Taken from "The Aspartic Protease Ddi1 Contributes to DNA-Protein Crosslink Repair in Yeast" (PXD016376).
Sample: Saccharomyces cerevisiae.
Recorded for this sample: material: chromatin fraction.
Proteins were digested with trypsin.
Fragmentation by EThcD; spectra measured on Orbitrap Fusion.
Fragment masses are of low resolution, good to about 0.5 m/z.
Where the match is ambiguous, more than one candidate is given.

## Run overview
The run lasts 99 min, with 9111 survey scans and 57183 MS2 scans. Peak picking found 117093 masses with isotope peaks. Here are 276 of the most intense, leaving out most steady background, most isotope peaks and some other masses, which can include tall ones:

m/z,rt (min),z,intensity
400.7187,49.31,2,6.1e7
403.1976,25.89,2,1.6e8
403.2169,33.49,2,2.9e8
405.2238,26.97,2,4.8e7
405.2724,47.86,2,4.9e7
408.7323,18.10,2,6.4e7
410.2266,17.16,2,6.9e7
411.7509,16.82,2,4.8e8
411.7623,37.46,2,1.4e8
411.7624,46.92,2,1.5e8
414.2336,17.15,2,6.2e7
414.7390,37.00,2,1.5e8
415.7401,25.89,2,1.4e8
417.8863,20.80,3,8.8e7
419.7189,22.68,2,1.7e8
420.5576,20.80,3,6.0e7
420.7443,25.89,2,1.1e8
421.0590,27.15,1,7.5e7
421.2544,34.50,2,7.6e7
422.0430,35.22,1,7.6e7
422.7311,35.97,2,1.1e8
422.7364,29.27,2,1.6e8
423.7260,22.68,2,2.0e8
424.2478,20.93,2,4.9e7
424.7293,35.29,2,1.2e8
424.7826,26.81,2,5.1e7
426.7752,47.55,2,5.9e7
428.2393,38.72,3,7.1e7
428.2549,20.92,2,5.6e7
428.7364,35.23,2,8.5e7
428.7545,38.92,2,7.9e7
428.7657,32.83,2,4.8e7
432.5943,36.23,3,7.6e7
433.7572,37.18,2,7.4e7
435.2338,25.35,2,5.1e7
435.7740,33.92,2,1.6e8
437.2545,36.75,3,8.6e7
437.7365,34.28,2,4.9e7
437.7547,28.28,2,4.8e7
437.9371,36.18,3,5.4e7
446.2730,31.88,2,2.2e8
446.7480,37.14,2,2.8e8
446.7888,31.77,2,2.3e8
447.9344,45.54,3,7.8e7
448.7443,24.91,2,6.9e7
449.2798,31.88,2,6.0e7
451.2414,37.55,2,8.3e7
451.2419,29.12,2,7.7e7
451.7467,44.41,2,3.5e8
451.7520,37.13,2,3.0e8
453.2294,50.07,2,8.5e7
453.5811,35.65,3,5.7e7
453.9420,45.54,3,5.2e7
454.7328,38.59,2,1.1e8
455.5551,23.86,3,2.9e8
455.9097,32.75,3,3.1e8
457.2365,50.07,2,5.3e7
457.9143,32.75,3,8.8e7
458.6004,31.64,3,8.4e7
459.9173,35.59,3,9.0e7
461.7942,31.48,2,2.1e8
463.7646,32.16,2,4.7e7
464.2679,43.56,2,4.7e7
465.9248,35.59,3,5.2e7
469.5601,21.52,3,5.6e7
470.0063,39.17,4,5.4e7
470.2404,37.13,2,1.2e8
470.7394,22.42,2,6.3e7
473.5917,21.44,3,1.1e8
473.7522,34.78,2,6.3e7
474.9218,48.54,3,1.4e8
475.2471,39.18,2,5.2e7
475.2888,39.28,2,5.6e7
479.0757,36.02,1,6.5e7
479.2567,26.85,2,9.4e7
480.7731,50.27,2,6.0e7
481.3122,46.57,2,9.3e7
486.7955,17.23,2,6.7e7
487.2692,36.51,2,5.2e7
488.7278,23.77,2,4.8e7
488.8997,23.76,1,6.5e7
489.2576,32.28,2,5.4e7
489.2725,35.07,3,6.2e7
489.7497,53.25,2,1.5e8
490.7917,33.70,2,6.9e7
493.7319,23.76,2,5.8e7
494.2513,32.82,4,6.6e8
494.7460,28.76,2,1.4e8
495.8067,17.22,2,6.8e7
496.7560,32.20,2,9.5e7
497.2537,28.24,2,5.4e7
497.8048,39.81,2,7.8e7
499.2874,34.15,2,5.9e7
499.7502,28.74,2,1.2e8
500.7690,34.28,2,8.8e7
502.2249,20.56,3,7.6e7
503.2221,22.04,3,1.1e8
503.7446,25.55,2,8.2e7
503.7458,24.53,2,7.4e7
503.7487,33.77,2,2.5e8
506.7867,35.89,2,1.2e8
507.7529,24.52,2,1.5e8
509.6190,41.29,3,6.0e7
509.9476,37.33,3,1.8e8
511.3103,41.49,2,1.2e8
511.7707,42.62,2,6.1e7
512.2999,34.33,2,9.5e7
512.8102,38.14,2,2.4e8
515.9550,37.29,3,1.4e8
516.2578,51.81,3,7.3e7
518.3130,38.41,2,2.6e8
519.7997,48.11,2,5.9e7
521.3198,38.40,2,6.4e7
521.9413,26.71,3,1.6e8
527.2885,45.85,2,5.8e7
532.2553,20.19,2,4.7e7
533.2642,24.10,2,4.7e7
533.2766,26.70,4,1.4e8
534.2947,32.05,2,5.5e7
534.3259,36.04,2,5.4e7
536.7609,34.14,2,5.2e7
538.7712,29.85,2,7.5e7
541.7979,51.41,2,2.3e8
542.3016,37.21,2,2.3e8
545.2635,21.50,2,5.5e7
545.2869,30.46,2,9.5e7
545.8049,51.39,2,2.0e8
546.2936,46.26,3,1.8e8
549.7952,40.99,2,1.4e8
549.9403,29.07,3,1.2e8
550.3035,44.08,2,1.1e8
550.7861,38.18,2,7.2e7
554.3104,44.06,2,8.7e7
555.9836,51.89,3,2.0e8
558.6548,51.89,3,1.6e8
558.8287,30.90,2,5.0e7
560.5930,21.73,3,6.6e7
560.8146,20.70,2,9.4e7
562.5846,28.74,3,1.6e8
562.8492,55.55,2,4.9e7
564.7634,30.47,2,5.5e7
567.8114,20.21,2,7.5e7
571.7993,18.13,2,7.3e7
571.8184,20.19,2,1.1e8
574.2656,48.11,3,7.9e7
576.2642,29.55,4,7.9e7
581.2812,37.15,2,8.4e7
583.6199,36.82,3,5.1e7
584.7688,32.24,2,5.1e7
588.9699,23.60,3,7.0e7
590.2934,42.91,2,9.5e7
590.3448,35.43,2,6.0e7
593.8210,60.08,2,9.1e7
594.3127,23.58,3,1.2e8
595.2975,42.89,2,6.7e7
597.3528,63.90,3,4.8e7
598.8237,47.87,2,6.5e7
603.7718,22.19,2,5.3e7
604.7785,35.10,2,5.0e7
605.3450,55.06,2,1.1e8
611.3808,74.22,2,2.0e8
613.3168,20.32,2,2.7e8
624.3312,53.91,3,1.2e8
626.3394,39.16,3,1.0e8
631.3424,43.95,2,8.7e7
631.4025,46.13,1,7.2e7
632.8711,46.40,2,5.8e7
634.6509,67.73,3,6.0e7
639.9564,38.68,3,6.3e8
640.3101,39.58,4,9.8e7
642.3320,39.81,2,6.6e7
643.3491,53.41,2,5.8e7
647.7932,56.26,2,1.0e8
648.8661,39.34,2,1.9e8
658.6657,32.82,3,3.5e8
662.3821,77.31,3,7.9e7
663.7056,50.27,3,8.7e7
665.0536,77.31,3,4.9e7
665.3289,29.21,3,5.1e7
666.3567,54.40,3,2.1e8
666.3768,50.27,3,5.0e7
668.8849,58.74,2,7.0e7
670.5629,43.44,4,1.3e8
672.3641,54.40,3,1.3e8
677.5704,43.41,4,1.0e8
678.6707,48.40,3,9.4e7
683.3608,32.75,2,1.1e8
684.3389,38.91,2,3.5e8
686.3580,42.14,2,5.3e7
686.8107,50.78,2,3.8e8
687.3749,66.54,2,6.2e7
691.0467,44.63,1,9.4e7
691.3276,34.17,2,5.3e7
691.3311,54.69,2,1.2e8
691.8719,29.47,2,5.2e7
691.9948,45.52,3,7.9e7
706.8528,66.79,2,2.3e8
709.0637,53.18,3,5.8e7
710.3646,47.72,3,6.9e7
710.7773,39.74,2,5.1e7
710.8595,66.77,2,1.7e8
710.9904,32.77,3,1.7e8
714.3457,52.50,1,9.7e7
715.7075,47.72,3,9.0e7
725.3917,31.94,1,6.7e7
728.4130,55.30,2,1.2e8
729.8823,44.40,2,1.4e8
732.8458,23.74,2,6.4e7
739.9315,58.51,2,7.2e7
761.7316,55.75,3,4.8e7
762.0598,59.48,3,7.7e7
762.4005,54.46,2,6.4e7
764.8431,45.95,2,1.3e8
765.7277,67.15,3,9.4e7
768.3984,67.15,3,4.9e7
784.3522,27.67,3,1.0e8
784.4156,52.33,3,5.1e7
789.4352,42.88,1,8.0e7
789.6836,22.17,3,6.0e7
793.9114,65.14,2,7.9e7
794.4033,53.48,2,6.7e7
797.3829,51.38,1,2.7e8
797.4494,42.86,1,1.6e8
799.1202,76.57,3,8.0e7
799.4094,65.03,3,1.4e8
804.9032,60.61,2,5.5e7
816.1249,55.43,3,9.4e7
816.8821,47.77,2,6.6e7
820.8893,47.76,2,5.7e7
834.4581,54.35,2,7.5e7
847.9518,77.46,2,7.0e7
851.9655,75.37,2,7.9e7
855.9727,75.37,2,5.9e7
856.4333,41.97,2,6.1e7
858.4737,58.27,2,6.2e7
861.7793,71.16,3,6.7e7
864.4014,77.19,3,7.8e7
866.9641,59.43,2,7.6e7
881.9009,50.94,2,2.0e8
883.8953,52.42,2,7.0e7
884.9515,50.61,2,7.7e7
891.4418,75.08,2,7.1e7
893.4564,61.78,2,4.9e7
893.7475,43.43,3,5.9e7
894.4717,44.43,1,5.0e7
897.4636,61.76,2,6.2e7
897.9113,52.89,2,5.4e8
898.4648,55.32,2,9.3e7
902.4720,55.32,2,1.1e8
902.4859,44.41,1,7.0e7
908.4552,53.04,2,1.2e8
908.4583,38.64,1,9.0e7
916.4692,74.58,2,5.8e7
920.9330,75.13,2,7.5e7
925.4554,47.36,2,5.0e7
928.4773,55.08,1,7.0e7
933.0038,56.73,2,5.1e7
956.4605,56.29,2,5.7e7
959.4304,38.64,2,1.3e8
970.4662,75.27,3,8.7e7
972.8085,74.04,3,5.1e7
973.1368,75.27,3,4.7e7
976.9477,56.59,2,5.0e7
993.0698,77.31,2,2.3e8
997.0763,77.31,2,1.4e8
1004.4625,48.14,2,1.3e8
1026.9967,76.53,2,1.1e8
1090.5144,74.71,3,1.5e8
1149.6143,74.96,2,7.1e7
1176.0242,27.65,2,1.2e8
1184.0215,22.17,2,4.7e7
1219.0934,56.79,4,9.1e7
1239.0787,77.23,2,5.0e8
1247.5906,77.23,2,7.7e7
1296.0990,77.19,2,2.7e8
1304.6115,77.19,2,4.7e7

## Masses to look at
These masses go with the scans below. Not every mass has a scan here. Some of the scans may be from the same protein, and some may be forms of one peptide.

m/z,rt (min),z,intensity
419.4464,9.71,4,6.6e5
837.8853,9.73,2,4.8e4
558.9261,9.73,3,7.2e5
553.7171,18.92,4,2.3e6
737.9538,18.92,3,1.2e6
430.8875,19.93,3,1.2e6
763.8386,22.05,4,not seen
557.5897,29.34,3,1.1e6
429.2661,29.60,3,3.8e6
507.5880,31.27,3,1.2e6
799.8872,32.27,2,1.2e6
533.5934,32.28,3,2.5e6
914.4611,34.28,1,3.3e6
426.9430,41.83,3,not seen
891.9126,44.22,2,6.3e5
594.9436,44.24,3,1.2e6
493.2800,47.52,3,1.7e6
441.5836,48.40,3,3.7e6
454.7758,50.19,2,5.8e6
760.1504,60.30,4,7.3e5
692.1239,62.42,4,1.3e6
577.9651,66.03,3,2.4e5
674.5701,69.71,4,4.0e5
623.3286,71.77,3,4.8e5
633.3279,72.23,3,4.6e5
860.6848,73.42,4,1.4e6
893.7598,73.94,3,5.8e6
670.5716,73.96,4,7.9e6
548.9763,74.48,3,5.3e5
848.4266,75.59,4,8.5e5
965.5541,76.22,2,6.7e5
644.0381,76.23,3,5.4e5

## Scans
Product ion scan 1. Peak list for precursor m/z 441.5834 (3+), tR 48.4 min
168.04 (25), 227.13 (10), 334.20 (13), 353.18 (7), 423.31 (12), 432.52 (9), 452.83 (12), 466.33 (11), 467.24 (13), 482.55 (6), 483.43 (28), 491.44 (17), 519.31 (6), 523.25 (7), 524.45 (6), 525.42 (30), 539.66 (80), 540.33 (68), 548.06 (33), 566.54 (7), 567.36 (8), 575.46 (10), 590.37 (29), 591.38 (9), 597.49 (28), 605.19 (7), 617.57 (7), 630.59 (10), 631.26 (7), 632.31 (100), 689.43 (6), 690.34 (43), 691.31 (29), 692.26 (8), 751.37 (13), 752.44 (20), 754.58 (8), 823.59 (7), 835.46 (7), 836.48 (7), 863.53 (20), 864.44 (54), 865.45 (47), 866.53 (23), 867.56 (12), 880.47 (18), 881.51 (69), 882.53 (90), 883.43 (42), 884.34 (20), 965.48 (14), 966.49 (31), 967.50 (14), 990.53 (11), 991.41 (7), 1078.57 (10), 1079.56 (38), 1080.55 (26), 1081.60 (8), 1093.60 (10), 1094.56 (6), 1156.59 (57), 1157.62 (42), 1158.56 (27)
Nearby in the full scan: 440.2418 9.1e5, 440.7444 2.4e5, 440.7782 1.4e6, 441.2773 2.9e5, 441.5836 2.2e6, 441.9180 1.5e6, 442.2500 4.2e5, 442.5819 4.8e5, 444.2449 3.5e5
Candidates:
1. LDSQFVLPYLK, 90%
Source protein: Nucleoporin NUP157 (NUP157, P40064)
Labelled peaks:
| m/z | ion |
|---|---|
| 423.31 | y3 |
| 548.06 | y9 2+ |
| 863.53 | z7 |
| 432.52 | z7 2+ |
| 1078.57 | z9 |
| 539.66 | z9 2+ |
| 597.49 | z10 2+ |
| 690.34 | b6 |

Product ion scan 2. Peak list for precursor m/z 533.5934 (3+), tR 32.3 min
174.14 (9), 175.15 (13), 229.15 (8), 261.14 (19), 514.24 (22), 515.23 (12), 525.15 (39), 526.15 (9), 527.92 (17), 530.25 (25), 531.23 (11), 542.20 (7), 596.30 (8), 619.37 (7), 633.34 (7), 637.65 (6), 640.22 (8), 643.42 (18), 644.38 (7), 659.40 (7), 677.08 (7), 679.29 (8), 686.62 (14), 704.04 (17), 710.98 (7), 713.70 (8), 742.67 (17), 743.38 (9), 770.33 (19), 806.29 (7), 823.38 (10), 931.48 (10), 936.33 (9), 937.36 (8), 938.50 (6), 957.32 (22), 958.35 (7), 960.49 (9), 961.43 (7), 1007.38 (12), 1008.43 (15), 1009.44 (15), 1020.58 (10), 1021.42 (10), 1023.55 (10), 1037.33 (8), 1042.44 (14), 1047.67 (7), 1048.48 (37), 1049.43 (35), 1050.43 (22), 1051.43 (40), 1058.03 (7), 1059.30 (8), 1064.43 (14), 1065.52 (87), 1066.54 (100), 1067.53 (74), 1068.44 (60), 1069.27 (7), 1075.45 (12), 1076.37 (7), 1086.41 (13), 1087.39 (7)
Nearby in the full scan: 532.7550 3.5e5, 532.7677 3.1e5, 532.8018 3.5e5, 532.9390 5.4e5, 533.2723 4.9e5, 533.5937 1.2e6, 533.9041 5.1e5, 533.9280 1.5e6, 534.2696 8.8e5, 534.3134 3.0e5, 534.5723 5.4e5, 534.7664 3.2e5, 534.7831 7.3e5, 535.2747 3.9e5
Candidates:
1. RSYTDTSEEIIER, 99%
Source protein: Myo-inositol transporter 1 (ITR1, P30605)
Labelled peaks:
| m/z | ion |
|---|---|
| 175.15 | y1 |
| 530.25 | y4 |
| 659.40 | y5 |
| 514.24 | z4 |
| 643.42 | z5 |
| 960.49 | z8 |
| 1075.45 | z9 |
| 713.70 | z12 2+ |
| 174.14 | c1 |
| 261.14 | c2 |
| 525.15 | c4 |
| 640.22 | c5 |
| 957.32 | c8 |
| 1086.41 | c9 |

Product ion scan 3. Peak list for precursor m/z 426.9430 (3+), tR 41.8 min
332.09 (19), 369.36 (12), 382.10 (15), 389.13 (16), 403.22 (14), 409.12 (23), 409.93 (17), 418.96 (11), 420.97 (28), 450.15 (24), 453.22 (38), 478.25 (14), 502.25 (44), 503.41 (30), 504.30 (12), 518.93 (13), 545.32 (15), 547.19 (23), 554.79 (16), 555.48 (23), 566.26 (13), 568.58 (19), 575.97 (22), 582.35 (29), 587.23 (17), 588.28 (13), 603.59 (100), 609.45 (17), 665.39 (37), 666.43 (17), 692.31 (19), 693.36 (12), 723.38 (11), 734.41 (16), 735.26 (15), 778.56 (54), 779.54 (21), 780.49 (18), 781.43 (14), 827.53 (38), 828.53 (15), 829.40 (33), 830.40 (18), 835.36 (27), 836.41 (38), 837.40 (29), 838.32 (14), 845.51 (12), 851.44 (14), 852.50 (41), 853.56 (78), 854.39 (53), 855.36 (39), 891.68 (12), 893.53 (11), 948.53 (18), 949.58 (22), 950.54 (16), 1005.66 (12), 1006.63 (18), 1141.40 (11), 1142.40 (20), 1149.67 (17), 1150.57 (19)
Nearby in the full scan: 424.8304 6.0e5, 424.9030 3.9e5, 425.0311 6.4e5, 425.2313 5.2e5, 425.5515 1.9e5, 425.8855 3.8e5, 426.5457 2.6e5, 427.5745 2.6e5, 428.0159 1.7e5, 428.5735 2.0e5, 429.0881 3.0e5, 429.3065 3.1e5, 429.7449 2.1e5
Candidates:
1. GLSGGIIVIKPPK, 99%
Source protein: Glutamate synthase [NADH] (GLT1, Q12680)
Labelled peaks:
| m/z | ion |
|---|---|
| 582.35 | y5 |
| 554.79 | y11 2+ |
| 453.22 | z4 |
| 566.26 | z5 |
| 665.39 | z6 |
| 778.56 | z7 |
| 891.68 | z8 |
| 948.53 | z9 |
| 1005.66 | z10 |
| 603.59 | z12 2+ |
| 332.09 | c4 |
| 389.13 | c5 |
| 502.25 | c6 |
| 827.53 | c9 |
| 478.25 | c10 2+ |
| 1149.67 | c12 |

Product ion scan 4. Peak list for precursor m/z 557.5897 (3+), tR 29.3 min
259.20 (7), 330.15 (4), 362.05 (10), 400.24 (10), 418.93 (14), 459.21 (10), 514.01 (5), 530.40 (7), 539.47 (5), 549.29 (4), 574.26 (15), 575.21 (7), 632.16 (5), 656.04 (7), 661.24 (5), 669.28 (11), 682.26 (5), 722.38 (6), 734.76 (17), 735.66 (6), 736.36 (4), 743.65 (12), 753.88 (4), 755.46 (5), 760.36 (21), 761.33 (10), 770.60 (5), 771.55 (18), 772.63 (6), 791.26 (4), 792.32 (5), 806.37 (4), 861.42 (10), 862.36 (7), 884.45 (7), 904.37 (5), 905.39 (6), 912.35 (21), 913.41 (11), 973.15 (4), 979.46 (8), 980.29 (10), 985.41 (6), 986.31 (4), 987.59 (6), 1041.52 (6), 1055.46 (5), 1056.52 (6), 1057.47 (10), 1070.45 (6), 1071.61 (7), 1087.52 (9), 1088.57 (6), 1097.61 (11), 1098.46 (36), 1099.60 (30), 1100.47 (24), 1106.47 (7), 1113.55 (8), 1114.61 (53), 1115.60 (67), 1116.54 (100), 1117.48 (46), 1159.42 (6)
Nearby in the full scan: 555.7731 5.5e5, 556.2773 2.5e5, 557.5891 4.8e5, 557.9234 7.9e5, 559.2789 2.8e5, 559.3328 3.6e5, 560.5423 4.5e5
Candidates:
1. ADFYAPETEGDEAKK, 99%
Source protein: ATP-dependent RNA helicase DRS1 (DRS1, P32892)
Labelled peaks:
| m/z | ion |
|---|---|
| 669.28 | y12 2+ |
| 259.20 | z2 |
| 459.21 | z4 |
| 574.26 | z5 |
| 760.36 | z7 |
| 861.42 | z8 |
| 1087.52 | z10 |
| 734.76 | z13 2+ |
| 682.26 | c6 |
| 912.35 | c8 |
| 1041.52 | c9 |
| 1098.46 | c10 |
| 771.55 | c14 2+ |

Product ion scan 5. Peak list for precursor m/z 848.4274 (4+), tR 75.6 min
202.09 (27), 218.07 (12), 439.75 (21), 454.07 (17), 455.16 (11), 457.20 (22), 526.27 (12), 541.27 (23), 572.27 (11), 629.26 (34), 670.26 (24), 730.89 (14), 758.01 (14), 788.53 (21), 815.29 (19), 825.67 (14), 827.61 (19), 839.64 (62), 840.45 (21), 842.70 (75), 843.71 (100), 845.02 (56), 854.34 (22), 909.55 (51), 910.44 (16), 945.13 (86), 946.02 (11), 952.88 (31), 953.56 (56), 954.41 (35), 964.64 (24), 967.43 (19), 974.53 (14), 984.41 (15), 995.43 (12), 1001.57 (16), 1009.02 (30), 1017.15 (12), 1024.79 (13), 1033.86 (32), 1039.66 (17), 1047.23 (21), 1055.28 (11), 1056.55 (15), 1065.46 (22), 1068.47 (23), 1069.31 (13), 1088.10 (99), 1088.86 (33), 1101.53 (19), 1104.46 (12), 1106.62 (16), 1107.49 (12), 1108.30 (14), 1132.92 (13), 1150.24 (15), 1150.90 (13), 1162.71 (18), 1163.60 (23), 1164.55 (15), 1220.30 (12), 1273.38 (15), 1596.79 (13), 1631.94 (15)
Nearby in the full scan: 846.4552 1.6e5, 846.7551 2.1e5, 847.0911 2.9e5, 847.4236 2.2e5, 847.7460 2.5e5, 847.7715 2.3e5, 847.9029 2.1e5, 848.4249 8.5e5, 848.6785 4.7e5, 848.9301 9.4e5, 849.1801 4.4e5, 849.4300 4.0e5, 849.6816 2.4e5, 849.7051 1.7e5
Candidates:
1. LYYDGKPVDLPPQAEEVAGFFAALLESDHAK, 99%
Source protein: DNA topoisomerase 1 (TOP1, P04786)
Labelled peaks:
| m/z | ion |
|---|---|
| 218.07 | y2 |
| 788.53 | y15 2+ |
| 952.88 | y18 2+ |
| 1017.15 | y19 2+ |
| 1065.46 | y20 2+ |
| 202.09 | z2 |
| 454.07 | z4 |
| 541.27 | z5 |
| 670.26 | z6 |
| 967.43 | z9 |
| 845.02 | z16 2+ |
| 909.55 | z17 2+ |
| 945.13 | z18 2+ |
| 1009.02 | z19 2+ |
| 1162.71 | z22 2+ |
| 1220.30 | z23 2+ |
| 457.20 | c3 |
| 572.27 | c4 |
| 629.26 | c5 |
| 854.34 | c7 |
| 953.56 | c8 |
| 1068.47 | c9 |
| 1088.10 | c30 3+ or z30 3+ |

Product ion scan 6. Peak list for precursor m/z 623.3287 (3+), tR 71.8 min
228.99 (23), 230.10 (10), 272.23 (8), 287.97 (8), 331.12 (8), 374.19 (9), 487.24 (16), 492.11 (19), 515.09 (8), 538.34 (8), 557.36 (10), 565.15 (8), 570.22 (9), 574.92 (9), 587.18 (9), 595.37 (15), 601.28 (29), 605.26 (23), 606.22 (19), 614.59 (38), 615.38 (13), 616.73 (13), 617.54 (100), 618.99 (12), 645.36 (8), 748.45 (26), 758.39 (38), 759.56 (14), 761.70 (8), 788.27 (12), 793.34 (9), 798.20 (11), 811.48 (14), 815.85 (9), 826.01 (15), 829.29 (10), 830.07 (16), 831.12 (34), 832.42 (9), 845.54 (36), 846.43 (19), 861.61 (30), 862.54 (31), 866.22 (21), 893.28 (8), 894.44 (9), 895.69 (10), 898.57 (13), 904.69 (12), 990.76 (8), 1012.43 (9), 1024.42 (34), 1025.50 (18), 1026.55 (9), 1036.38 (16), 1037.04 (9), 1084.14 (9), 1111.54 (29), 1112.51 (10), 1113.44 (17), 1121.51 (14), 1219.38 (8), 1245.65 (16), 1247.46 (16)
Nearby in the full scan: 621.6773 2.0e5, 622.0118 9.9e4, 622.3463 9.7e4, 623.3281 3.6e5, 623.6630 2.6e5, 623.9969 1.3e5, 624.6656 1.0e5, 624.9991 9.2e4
Candidates:
1. EQVLNFLYSYVSHLR, 95%
Source protein: Choline kinase (CKI1, P20485)
Labelled peaks:
| m/z | ion |
|---|---|
| 272.23 | z2 |
| 595.37 | z5 |
| 758.39 | z6 |
| 845.54 | z7 |
| 1121.51 | z9 |
| 798.20 | z13 2+ |
| 374.19 | c3 |
| 487.24 | c4 |
| 601.28 | c5 |
| 1024.42 | c8 |
| 1111.54 | c9 |
| 748.45 | c6 or z12 2+ |
| 617.54 | prec-H2O 3+ |

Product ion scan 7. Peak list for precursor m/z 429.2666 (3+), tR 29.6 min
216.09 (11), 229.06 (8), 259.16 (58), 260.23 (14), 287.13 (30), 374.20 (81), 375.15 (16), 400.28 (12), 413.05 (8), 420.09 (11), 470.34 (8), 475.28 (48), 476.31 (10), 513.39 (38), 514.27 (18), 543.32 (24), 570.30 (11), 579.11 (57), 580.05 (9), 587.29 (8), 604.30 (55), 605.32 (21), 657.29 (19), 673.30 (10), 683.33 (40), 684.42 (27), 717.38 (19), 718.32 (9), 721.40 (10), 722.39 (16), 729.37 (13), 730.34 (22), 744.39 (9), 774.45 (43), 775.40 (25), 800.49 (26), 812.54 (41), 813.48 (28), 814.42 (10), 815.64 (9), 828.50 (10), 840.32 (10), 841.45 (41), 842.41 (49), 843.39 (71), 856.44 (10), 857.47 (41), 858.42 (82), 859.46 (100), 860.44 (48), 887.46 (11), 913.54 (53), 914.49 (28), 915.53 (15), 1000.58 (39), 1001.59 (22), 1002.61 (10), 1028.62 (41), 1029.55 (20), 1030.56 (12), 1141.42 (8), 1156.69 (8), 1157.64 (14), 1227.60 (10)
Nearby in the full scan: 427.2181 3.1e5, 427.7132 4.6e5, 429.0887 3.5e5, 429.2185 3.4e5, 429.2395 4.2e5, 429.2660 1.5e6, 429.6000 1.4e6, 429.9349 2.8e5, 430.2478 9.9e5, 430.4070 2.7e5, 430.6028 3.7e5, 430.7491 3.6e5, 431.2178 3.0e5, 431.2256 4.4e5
Candidates:
1. KIDTEIGLIRK, 99%
Source protein: Nuclear segregation protein BFR1 (BFR1, P38934)
Labelled peaks:
| m/z | ion |
|---|---|
| 828.50 | y7 |
| 1157.64 | y10 |
| 287.13 | z2 |
| 400.28 | z3 |
| 513.39 | z4 |
| 812.54 | z7 |
| 913.54 | z8 |
| 1028.62 | z9 |
| 587.29 | b5 |
| 259.16 | c2 |
| 374.20 | c3 |
| 475.28 | c4 |
| 604.30 | c5 |
| 717.38 | c6 |
| 774.45 | c7 |
| 887.46 | c8 |
| 1000.58 | c9 |
| 1156.69 | c10 |
| 579.11 | c10 2+ |
| 570.30 | z5 or b10 2+ |
| 683.33 | z6 or b6-NH3 |

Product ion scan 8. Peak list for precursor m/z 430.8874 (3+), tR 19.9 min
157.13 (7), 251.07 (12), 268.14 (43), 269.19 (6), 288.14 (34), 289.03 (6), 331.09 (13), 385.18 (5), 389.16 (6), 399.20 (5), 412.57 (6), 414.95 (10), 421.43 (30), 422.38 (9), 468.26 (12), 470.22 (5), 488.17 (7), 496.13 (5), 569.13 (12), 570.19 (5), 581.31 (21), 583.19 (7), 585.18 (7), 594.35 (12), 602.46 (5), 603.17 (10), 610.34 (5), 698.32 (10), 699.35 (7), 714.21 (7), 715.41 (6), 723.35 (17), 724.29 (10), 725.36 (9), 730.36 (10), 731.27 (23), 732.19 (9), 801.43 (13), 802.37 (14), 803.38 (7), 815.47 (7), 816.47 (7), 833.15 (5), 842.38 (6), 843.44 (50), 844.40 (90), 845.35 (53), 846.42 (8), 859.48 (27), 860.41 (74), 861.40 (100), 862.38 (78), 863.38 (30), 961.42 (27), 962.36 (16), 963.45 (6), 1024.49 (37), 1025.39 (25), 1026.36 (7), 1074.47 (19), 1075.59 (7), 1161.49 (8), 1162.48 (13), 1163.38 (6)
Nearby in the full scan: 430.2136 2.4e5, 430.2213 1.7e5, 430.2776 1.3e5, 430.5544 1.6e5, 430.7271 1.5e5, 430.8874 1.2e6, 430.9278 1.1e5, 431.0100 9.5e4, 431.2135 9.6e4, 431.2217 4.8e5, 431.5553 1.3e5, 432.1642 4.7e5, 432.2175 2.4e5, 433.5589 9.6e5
Candidates:
1. IHYYETHLSK, 99%
Source protein: Bud site selection protein 22 (BUD22, Q04347)
Labelled peaks:
| m/z | ion |
|---|---|
| 331.09 | z3 |
| 468.26 | z4 |
| 698.32 | z6 |
| 861.40 | z7 |
| 1024.49 | z8 |
| 251.07 | b2 |
| 268.14 | c2 |
| 594.35 | c4 |
| 723.35 | c5 |
| 961.42 | c7 |
| 1074.47 | c8 |
| 860.41 | y7-NH3 |
| 581.31 | z9 2+ or c9 2+ |
| 1161.49 | z9 or c9 |

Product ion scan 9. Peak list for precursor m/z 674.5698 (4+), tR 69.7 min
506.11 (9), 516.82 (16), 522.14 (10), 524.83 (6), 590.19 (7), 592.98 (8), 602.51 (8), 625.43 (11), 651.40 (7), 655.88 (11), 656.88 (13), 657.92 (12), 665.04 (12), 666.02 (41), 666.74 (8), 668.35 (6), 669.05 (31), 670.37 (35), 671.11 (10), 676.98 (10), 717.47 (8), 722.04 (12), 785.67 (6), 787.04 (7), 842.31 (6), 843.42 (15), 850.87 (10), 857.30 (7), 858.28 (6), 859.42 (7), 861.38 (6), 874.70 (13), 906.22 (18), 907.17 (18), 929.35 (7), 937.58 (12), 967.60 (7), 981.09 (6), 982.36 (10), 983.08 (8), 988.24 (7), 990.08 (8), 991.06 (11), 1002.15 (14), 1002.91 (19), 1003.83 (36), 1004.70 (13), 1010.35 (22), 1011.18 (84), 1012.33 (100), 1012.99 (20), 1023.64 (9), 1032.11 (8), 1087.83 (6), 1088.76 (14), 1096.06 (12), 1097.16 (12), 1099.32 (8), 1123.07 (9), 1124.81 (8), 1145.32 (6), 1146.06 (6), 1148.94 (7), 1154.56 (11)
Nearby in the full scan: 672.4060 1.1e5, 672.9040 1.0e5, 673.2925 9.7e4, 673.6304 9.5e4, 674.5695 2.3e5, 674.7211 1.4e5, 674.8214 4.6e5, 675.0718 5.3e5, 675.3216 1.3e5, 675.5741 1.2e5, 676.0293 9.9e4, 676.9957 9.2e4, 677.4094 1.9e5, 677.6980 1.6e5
Candidates:
1. ELM[Oxidation]DEIHQLEDMFTVDSETLRK, 70%
2. ELMDEIHQLEDM[Oxidation]FTVDSETLRK, 10%
Source protein: Hexokinase-1 (HXK1, P04806)
Labelled peaks (top candidate):
| m/z | ion |
|---|---|
| 1096.06 | y18 2+ |
| 717.47 | z6 |
| 655.88 | z11 2+ |
| 1023.64 | z17 2+ |
| 1012.33 | b8 |
| 522.14 | c4 |

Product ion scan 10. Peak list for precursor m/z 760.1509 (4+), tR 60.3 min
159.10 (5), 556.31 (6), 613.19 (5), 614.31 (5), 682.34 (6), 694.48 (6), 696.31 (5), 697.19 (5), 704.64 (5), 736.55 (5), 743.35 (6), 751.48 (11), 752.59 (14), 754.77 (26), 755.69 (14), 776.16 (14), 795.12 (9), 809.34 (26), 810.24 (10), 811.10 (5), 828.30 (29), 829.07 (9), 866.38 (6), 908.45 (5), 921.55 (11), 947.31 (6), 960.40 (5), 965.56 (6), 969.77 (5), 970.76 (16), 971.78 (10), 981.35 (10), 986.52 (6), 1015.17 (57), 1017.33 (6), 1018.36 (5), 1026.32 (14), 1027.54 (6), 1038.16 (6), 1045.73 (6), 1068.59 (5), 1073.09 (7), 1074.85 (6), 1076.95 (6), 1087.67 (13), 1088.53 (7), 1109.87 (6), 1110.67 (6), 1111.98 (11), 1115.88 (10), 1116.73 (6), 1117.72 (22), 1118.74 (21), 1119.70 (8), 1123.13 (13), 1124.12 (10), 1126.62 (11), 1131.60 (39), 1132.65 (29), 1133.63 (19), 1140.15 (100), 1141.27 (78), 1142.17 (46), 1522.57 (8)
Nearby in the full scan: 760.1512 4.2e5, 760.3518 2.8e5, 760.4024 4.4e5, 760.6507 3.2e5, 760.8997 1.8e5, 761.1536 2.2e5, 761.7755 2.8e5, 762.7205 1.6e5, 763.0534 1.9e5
Candidates:
1. LHVPMVDRTPEDDPPPFIVAVVGPPGTGK, 95%
Source protein: Ribosome biogenesis protein BMS1 (BMS1, Q08965)
Labelled peaks:
| m/z | ion |
|---|---|
| 556.31 | y6 |
| 613.19 | y7 |
| 696.31 | z8 |
| 1115.88 | z22 2+ |
| 828.30 | b23 3+ |
| 809.34 | c7 |
| 1522.57 | c13 |
| 981.35 | y11 or c17 2+ |

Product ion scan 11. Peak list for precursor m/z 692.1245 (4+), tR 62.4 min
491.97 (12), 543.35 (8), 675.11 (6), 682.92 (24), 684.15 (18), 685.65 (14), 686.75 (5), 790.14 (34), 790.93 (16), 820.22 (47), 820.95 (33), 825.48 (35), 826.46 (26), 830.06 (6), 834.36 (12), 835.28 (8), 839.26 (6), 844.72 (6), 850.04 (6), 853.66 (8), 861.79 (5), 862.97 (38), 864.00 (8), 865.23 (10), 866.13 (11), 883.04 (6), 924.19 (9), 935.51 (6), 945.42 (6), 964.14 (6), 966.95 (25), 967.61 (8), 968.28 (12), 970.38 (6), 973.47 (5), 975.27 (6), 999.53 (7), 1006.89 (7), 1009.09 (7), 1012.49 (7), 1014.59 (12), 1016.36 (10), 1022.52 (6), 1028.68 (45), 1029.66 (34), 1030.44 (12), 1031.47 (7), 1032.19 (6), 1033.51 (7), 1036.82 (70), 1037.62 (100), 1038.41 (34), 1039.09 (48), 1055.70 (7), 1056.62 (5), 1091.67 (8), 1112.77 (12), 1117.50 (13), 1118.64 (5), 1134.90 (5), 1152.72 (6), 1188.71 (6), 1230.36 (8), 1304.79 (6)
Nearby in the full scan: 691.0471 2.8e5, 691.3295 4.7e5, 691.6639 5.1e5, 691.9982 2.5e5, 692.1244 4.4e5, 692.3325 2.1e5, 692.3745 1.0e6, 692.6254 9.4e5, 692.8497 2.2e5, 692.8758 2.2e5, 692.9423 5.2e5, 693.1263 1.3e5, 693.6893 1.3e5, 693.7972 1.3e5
Candidates:
1. YAGLPWELGLAETHQTLVLNDLRR, 85%
Source protein: Glutamate synthase [NADH] (GLT1, Q12680)
Labelled peaks:
| m/z | ion |
|---|---|
| 543.35 | z4 |
| 790.14 | z13 2+ |
| 966.95 | z17 2+ |
| 834.36 | c7 |
| 1117.50 | c10 |
| 1112.77 | c20 2+ |
| 825.48 | z14 2+ or y21 3+ |

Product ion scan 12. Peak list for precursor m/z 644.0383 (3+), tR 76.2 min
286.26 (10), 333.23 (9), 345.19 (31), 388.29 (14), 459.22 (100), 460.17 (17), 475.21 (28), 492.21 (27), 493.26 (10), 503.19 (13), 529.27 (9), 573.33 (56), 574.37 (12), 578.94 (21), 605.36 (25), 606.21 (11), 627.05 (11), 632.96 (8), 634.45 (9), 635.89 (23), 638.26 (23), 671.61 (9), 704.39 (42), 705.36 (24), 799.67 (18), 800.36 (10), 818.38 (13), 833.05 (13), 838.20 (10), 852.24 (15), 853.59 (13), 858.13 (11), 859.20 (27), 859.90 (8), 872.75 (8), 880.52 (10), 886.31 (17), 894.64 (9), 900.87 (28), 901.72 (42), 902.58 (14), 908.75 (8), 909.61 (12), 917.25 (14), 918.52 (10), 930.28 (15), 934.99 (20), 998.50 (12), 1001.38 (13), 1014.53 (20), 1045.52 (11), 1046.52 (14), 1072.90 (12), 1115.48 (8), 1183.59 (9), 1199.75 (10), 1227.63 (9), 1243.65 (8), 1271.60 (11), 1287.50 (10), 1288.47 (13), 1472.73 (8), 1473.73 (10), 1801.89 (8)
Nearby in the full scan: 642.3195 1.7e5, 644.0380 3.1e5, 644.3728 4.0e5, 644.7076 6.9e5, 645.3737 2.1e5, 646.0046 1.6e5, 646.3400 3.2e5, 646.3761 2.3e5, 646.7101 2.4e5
Candidates:
1. LVDFLVNVQSILNAASVK, 99%
Source protein: Chromatin structure-remodeling complex protein RSC58 (RSC58, Q07979)
Labelled peaks:
| m/z | ion |
|---|---|
| 333.23 | y3 |
| 1243.65 | y12 |
| 859.90 | y16 2+ |
| 908.75 | y17 2+ |
| 388.29 | z4 |
| 459.22 | z5 |
| 573.33 | z6 |
| 1014.53 | z10 |
| 1227.63 | z12 |
| 900.87 | z17 2+ |
| 1115.48 | b10 |
| 345.19 | c3 |
| 492.21 | c4 |
| 605.36 | c5 |
| 704.39 | c6 |
| 818.38 | c7 |
| 1045.52 | c9 |
| 1472.73 | c13 |
| 475.21 | y5 or b4 |
| 671.61 | b12 2+ or y13 2+ |

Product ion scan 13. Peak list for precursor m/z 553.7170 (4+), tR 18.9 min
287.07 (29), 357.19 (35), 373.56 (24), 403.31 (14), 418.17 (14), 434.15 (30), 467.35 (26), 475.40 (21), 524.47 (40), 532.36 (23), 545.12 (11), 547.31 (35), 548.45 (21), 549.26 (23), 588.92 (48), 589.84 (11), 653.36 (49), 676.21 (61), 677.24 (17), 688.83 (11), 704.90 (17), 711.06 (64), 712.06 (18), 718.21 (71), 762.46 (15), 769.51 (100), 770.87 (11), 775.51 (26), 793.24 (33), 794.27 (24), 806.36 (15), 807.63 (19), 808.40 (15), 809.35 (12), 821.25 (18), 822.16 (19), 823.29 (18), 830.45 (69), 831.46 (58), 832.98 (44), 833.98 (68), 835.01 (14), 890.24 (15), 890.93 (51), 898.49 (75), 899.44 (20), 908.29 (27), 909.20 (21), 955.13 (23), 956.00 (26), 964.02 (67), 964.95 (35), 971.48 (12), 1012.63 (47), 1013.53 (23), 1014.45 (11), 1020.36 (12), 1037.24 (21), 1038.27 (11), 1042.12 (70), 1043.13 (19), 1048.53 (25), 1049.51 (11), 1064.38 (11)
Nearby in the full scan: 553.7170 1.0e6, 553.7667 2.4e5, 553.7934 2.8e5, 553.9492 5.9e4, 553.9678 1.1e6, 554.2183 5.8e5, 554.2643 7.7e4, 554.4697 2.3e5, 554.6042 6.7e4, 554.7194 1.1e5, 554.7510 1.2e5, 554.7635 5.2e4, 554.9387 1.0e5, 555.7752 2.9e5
Candidates:
1. DGDEDDEDEENKEEEMRK, 99%
Source protein: Ribosomal RNA-processing protein 1 (RRP1, P35178)
Labelled peaks:
| m/z | ion |
|---|---|
| 821.25 | y6 |
| 287.07 | z2 |
| 418.17 | z3 |
| 547.31 | z4 |
| 676.21 | z5 |
| 588.92 | z9 2+ |
| 653.36 | z10 2+ |
| 711.06 | z11 2+ |
| 775.51 | z12 2+ |
| 832.98 | z13 2+ |
| 1012.63 | z16 2+ |
| 793.24 | c7 |
| 908.29 | c8 |
| 1037.24 | c9 |
| 704.90 | c12 2+ |
| 769.51 | c13 2+ |
| 833.98 | c14 2+ |
| 964.02 | c16 2+ |
| 1042.12 | c17 2+ |
| 434.15 | c4 or y3 |
| 898.49 | c15 2+ or y14 2+ |
| 1020.36 | y16 2+ or b9 |

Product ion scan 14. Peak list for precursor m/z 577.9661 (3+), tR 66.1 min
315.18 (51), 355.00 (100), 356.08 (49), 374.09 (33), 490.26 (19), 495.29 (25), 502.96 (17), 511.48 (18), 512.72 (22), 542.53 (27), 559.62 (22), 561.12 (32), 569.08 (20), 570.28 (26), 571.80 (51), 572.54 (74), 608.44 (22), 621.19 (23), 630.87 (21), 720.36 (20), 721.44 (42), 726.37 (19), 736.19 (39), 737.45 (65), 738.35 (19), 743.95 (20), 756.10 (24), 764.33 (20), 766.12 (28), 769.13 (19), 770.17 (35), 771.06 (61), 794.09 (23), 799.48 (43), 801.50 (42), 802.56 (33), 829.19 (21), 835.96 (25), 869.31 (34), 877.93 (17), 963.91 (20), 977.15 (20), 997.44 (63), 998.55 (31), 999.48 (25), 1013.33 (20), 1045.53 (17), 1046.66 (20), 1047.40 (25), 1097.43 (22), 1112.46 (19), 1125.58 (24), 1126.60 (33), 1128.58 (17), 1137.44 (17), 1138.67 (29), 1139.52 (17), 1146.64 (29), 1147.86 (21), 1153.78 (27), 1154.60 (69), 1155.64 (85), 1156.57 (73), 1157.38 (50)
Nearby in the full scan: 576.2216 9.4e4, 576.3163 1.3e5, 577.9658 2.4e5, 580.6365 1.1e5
Candidates:
1. EIMVMDEFLLHLNK, 90%
Source protein: Protein DOM34 (DOM34, P33309)
Labelled peaks:
| m/z | ion |
|---|---|
| 1128.58 | y9 |
| 495.29 | z4 |
| 608.44 | z5 |
| 721.44 | z6 |
| 997.44 | z8 |
| 1112.46 | z9 |
| 794.09 | z13 2+ |
| 490.26 | c4 |
| 621.19 | c5 |
| 736.19 | c6 |
| 1125.58 | c9 |
| 720.36 | y6-NH3 |
| 374.09 | b3 or y3 |
| 737.45 | y6 or z12 2+ |

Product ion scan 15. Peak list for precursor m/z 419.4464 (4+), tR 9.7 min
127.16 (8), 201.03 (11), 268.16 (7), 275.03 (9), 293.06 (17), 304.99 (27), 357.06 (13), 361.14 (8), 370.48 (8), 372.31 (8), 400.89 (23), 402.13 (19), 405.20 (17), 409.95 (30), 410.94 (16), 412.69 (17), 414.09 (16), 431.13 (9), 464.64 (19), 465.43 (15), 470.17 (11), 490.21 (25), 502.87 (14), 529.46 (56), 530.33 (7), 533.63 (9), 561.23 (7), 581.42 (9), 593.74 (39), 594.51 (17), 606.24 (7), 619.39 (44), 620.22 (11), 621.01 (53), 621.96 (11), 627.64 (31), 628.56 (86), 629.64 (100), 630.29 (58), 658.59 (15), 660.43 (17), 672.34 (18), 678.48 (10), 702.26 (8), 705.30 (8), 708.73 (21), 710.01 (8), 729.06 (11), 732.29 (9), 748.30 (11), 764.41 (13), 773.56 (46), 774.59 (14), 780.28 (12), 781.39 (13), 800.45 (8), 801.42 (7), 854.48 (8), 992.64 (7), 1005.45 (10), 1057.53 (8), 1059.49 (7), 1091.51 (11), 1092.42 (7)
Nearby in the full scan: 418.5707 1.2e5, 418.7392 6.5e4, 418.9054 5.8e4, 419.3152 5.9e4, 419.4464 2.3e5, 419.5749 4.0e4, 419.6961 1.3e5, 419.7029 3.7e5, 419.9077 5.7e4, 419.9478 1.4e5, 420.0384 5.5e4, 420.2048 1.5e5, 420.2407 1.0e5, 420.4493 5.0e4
Candidates:
1. MAHIDSKQEEETEK, 99%
Source protein: ATP-dependent RNA helicase DRS1 (DRS1, P32892)
Labelled peaks:
| m/z | ion |
|---|---|
| 361.14 | z3 |
| 490.21 | z4 |
| 619.39 | z5 |
| 748.30 | z6 |
| 502.87 | z8 2+ |
| 1091.51 | z9 |
| 660.43 | z11 2+ |
| 729.06 | z12 2+ |
| 357.06 | c3 |
| 470.17 | c4 |
| 672.34 | c6 |
| 800.45 | c7 |
| 400.89 | c7 2+ |
| 1057.53 | c9 |
| 529.46 | c9 2+ |
| 593.74 | c10 2+ |
| 658.59 | c11 2+ |
| 773.56 | c13 2+ |
| 764.41 | y6 or z13 2+ |

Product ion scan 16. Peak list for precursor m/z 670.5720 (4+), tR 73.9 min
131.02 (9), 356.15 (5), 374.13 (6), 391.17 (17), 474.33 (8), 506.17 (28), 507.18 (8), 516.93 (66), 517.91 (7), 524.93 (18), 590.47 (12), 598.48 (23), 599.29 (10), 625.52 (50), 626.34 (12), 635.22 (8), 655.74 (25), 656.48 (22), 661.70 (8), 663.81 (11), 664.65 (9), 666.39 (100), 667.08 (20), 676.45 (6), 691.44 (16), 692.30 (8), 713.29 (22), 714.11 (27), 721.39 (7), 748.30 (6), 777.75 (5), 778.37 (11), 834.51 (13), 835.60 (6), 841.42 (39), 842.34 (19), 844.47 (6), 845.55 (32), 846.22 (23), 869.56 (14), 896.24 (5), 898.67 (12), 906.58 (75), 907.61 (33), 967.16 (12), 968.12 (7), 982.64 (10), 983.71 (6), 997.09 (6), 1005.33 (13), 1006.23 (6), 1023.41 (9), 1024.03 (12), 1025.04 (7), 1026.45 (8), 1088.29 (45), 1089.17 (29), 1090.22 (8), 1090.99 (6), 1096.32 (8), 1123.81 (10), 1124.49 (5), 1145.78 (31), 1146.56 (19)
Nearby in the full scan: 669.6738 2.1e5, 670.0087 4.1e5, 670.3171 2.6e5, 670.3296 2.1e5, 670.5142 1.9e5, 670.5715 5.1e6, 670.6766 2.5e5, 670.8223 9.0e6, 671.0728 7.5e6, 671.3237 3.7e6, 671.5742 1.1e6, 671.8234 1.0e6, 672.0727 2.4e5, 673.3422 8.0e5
Candidates:
1. ELMDEIHQLEDMFTVDSETLRK, 99%
Source protein: Hexokinase-1 (HXK1, P04806)
Labelled peaks:
| m/z | ion |
|---|---|
| 663.81 | y11 2+ |
| 906.58 | y15 2+ |
| 131.02 | z1 |
| 655.74 | z11 2+ |
| 834.51 | z14 2+ |
| 898.67 | z15 2+ |
| 967.16 | z16 2+ |
| 1023.41 | z17 2+ |
| 1088.29 | z18 2+ |
| 1145.78 | z19 2+ |
| 374.13 | b3 |
| 391.17 | c3 |
| 506.17 | c4 |
| 635.22 | c5 |
| 748.30 | c6 |
| 982.64 | c16 2+ |
| 713.29 | z12 2+ or b6-H2O |

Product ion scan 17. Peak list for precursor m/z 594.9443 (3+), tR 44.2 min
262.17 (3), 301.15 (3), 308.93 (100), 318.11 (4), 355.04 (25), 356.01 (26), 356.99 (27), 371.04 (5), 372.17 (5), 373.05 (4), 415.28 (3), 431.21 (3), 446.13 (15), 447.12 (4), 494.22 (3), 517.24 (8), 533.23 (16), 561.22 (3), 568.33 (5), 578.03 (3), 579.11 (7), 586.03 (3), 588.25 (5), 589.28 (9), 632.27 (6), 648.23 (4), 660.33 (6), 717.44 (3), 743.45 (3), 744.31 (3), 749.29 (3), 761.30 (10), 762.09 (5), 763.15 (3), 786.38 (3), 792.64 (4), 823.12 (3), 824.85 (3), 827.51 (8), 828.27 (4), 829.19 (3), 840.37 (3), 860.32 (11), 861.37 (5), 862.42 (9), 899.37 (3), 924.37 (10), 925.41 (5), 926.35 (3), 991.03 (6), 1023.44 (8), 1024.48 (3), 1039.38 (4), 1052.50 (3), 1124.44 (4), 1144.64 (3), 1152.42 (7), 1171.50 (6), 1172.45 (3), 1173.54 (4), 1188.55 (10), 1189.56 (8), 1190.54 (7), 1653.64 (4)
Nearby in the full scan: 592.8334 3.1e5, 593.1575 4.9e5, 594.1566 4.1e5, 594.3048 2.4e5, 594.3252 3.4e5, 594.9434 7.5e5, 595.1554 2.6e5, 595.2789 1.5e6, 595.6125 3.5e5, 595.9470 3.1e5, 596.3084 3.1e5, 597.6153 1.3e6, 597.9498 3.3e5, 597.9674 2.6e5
Candidates:
1. HYAGDVTYDIDGITDK, 99%
Source protein: Myosin-5 (MYO5, Q04439)
Labelled peaks:
| m/z | ion |
|---|---|
| 262.17 | y2 |
| 533.23 | y5 |
| 648.23 | y6 |
| 517.24 | z5 |
| 632.27 | z6 |
| 860.32 | z8 |
| 1023.44 | z9 |
| 1124.44 | z10 |
| 318.11 | c2 |
| 446.13 | c4 |
| 561.22 | c5 |
| 660.33 | c6 |
| 924.37 | c8 |
| 308.93 | c8 3+ |
| 1653.64 | c15 |
| 827.51 | c15 2+ |
| 761.30 | c7 or y7 |

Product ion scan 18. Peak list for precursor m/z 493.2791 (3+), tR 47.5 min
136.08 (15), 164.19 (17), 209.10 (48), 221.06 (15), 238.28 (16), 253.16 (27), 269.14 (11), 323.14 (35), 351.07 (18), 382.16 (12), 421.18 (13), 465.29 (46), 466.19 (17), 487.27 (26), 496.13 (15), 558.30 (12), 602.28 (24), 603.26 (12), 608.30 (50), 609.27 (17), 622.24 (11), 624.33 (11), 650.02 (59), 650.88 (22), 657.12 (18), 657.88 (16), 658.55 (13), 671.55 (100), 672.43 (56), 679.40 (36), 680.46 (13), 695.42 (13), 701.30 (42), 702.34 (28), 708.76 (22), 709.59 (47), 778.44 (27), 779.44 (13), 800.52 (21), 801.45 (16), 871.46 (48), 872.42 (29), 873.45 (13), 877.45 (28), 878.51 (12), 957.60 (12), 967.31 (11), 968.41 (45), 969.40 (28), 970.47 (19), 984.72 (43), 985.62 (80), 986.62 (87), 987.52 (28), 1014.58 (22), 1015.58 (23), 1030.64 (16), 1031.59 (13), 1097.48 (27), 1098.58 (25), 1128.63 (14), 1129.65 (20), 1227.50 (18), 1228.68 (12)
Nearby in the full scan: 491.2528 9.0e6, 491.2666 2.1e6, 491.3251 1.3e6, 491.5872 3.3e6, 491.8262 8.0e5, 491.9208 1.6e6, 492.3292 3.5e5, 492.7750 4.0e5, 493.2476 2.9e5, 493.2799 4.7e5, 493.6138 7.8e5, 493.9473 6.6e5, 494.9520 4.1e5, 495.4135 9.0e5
Candidates: unidentified

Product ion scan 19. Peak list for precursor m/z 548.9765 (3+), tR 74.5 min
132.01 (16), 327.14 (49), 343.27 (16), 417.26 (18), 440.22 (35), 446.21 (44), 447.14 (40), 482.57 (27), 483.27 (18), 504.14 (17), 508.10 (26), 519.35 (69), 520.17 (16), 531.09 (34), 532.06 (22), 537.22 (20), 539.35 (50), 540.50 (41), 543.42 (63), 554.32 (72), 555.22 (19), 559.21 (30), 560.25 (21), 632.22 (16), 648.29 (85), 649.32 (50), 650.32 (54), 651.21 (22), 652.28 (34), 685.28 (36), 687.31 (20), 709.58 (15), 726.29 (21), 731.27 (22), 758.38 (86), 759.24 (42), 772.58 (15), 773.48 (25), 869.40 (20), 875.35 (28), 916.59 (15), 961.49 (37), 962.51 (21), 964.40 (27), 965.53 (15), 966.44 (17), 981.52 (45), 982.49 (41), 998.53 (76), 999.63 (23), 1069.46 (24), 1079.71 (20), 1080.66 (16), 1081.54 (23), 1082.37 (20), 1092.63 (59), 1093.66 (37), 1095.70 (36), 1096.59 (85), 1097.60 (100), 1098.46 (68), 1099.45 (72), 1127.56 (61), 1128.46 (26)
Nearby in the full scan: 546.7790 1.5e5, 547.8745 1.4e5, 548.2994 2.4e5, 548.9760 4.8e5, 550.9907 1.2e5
Candidates:
1. LLFQELLSMNIAPR, 99%
Source protein: DNA-directed RNA polymerase III subunit RPC2 (RET1, P22276)
Labelled peaks:
| m/z | ion |
|---|---|
| 343.27 | y3 |
| 508.10 | y9 2+ |
| 327.14 | z3 |
| 440.22 | z4 |
| 554.32 | z5 |
| 685.28 | z6 |
| 998.53 | z9 |
| 1127.56 | z10 |
| 758.38 | z13 2+ |
| 687.31 | b12 2+ |
| 519.35 | c4 |
| 648.29 | c5 |
| 961.49 | c8 |
| 1092.63 | c9 |

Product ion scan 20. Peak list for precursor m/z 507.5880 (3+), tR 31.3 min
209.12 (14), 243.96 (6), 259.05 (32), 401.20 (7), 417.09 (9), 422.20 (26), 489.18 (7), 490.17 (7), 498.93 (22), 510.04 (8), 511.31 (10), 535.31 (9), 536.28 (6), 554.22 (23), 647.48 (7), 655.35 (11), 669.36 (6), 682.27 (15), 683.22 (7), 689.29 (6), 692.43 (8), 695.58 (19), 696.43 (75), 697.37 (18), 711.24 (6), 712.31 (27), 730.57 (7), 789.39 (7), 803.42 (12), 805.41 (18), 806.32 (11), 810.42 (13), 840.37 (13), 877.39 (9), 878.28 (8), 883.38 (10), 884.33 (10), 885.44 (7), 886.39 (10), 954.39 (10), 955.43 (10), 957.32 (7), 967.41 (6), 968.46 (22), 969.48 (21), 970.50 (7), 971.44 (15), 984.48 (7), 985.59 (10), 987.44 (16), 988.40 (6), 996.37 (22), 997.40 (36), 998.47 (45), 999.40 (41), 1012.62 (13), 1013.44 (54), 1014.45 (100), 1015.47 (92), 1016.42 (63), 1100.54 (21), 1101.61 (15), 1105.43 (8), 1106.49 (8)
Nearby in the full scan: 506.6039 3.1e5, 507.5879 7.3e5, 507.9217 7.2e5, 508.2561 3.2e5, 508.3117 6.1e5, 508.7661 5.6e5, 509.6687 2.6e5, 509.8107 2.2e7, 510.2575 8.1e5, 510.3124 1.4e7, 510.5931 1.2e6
Candidates:
1. DAGFNISLADVWGR, 40%
Source protein: Lysophospholipase 1 (PLB1, P39105), if the peptide is right
Labelled peaks:
| m/z | ion |
|---|---|
| 695.58 | z13 2+ |

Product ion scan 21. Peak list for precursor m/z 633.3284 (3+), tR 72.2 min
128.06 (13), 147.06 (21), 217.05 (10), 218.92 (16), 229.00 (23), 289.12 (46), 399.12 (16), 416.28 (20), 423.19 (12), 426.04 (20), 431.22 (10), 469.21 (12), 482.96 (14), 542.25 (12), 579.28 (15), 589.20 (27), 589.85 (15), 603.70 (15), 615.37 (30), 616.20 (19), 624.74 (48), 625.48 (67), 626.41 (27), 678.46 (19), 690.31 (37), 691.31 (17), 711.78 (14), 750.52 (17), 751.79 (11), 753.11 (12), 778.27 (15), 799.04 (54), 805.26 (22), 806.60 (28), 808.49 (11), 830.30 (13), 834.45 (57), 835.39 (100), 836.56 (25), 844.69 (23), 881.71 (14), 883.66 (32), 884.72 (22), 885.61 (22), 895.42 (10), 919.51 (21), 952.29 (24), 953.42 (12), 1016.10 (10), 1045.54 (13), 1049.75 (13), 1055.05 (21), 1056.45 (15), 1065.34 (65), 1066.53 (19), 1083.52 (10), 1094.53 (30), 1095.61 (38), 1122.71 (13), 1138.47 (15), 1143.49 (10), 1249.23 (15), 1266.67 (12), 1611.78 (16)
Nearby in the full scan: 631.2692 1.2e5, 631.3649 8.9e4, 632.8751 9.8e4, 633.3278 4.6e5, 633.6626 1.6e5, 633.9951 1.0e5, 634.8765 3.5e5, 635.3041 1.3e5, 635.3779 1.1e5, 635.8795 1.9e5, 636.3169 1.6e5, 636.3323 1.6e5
Candidates:
1. DLGLYVVGLFDTYHASK, 99%
Source protein: Exosome complex exonuclease RRP6 (RRP6, Q12149)
Labelled peaks:
| m/z | ion |
|---|---|
| 147.06 | y1 |
| 1138.47 | y10 |
| 750.52 | y13 2+ |
| 835.39 | y15 2+ |
| 289.12 | z3 |
| 426.04 | z4 |
| 589.20 | z5 |
| 690.31 | z6 |
| 805.26 | z7 |
| 952.29 | z8 |
| 1065.34 | z9 |
| 799.04 | z14 2+ |
| 883.66 | z16 2+ |
| 229.00 | b2 |
| 399.12 | b4 |
| 416.28 | c4 |
| 579.28 | c5 |
| 834.45 | c8 |
| 1094.53 | c10 |
| 217.05 | y2-NH3 |

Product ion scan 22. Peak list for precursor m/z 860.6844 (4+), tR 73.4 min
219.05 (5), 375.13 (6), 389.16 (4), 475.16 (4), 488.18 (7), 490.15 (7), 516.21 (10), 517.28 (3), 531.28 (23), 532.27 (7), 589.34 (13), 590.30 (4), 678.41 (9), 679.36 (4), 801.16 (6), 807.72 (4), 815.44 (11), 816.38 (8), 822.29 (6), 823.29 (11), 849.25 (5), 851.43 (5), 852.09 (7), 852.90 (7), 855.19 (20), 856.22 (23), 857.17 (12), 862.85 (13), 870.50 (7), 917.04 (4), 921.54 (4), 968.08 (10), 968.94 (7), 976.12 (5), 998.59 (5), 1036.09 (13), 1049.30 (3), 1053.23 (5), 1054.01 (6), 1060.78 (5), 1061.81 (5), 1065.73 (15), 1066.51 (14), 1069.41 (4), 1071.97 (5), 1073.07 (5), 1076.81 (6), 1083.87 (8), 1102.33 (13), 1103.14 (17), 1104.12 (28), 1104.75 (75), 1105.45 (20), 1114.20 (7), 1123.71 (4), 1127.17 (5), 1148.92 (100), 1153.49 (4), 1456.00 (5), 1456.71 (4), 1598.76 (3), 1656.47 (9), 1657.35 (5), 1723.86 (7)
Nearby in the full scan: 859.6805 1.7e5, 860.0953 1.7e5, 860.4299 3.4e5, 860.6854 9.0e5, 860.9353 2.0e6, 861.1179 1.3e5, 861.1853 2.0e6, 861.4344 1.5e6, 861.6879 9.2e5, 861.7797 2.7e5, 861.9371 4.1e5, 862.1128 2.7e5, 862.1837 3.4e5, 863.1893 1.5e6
Candidates:
1. DNQDVLIHPSTVLGHDAEWVIYNEFVLTSK, 99%
Source protein: Pre-mRNA-splicing factor ATP-dependent RNA helicase PRP43 (PRP43, P53131)
Labelled peaks:
| m/z | ion |
|---|---|
| 823.29 | y7 |
| 531.28 | z5 |
| 678.41 | z6 |
| 921.54 | z8 |
| 968.08 | z16 2+ |
| 1036.09 | b27 3+ |
| 375.13 | c3 |
| 490.15 | c4 |
| 589.34 | c5 |
| 815.44 | c7 |
| 856.22 | prec-H2O 4+ |

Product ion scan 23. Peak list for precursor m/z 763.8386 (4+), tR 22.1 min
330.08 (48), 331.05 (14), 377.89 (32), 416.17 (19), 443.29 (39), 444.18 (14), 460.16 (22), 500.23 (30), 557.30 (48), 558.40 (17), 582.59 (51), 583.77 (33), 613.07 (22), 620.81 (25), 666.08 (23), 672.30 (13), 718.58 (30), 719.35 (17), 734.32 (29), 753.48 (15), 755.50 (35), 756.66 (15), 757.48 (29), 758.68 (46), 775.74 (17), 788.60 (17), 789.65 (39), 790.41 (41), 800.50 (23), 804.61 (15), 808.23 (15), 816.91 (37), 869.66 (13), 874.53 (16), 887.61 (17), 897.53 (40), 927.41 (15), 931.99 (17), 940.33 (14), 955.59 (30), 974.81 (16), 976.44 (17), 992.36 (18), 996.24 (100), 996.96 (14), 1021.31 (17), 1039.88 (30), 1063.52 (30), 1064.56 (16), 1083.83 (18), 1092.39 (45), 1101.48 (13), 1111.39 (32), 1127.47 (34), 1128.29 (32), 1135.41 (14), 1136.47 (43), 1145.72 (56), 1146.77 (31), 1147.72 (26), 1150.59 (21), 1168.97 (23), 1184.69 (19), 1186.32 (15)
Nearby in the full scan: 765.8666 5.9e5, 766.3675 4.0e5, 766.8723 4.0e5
Candidates:
1. KPSIGGDKSEEDGEGEDDKSEETVEETR, 99%
Source protein: Ino eighty subunit 1 (IES1, P43579)
Labelled peaks:
| m/z | ion |
|---|---|
| 734.32 | y6 |
| 992.36 | y8 |
| 1092.39 | y19 2+ |
| 1135.41 | y20 2+ |
| 976.44 | z8 |
| 1063.52 | z9 |
| 804.61 | z14 2+ |
| 897.53 | z16 2+ |
| 1083.83 | z19 2+ |
| 1127.47 | z20 2+ |
| 330.08 | c3 |
| 443.29 | c4 |
| 500.23 | c5 |
| 557.30 | c6 |
| 672.30 | c7 |
| 800.50 | c8 |
| 887.61 | c9 |
| 1145.72 | c11 |
| 816.91 | c16 2+ |
| 874.53 | c17 2+ |
| 931.99 | c18 2+ |
| 996.24 | c19 2+ |
| 1039.88 | c20 2+ |

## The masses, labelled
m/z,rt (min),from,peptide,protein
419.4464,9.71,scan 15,MAHIDSKQEEETEK,DRS1
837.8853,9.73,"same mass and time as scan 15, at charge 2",MAHIDSKQEEETEK,DRS1
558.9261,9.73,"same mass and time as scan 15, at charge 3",MAHIDSKQEEETEK,DRS1
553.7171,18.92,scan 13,DGDEDDEDEENKEEEMRK,RRP1
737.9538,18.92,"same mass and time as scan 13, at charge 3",DGDEDDEDEENKEEEMRK,RRP1
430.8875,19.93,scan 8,IHYYETHLSK,BUD22
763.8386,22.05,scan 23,KPSIGGDKSEEDGEGEDDKSEETVEETR,IES1
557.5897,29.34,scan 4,ADFYAPETEGDEAKK,DRS1
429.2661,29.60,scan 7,KIDTEIGLIRK,BFR1
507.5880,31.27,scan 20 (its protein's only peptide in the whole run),DAGFNISLADVWGR (only a guess),"PLB1, if the peptide is right (rests on one peptide)"
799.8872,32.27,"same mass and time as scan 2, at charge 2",RSYTDTSEEIIER,ITR1
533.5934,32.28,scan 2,RSYTDTSEEIIER,ITR1
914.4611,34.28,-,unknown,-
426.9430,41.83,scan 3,GLSGGIIVIKPPK,GLT1
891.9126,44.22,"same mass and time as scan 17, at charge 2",HYAGDVTYDIDGITDK,MYO5
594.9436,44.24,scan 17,HYAGDVTYDIDGITDK,MYO5
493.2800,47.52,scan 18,unknown,-
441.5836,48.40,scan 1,LDSQFVLPYLK,NUP157
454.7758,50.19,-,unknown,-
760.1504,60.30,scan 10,LHVPMVDRTPEDDPPPFIVAVVGPPGTGK,BMS1
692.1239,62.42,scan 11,YAGLPWELGLAETHQTLVLNDLRR,GLT1
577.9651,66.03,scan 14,EIMVMDEFLLHLNK,DOM34
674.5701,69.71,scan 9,ELM[Oxidation]DEIHQLEDMFTVDSETLRK (site uncertain),HXK1
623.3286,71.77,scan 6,EQVLNFLYSYVSHLR,CKI1
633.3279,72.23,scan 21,DLGLYVVGLFDTYHASK,RRP6
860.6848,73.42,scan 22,DNQDVLIHPSTVLGHDAEWVIYNEFVLTSK,PRP43
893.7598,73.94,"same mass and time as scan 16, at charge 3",ELMDEIHQLEDMFTVDSETLRK,HXK1
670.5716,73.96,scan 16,ELMDEIHQLEDMFTVDSETLRK,HXK1
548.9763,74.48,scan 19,LLFQELLSMNIAPR,RET1
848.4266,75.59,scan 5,LYYDGKPVDLPPQAEEVAGFFAALLESDHAK,TOP1
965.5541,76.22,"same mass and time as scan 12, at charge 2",LVDFLVNVQSILNAASVK,RSC58
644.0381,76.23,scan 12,LVDFLVNVQSILNAASVK,RSC58

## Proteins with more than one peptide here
- Scans 3 and 11: 2 peptides of Glutamate synthase [NADH] (GLT1, Q12680). These scans cover residues 1123-1146 and 1384-1396 of its 2145 residues.
- Scans 4 and 15: 2 peptides of ATP-dependent RNA helicase DRS1 (DRS1, P32892). These scans cover residues 123-136 and 213-227 of its 752 residues.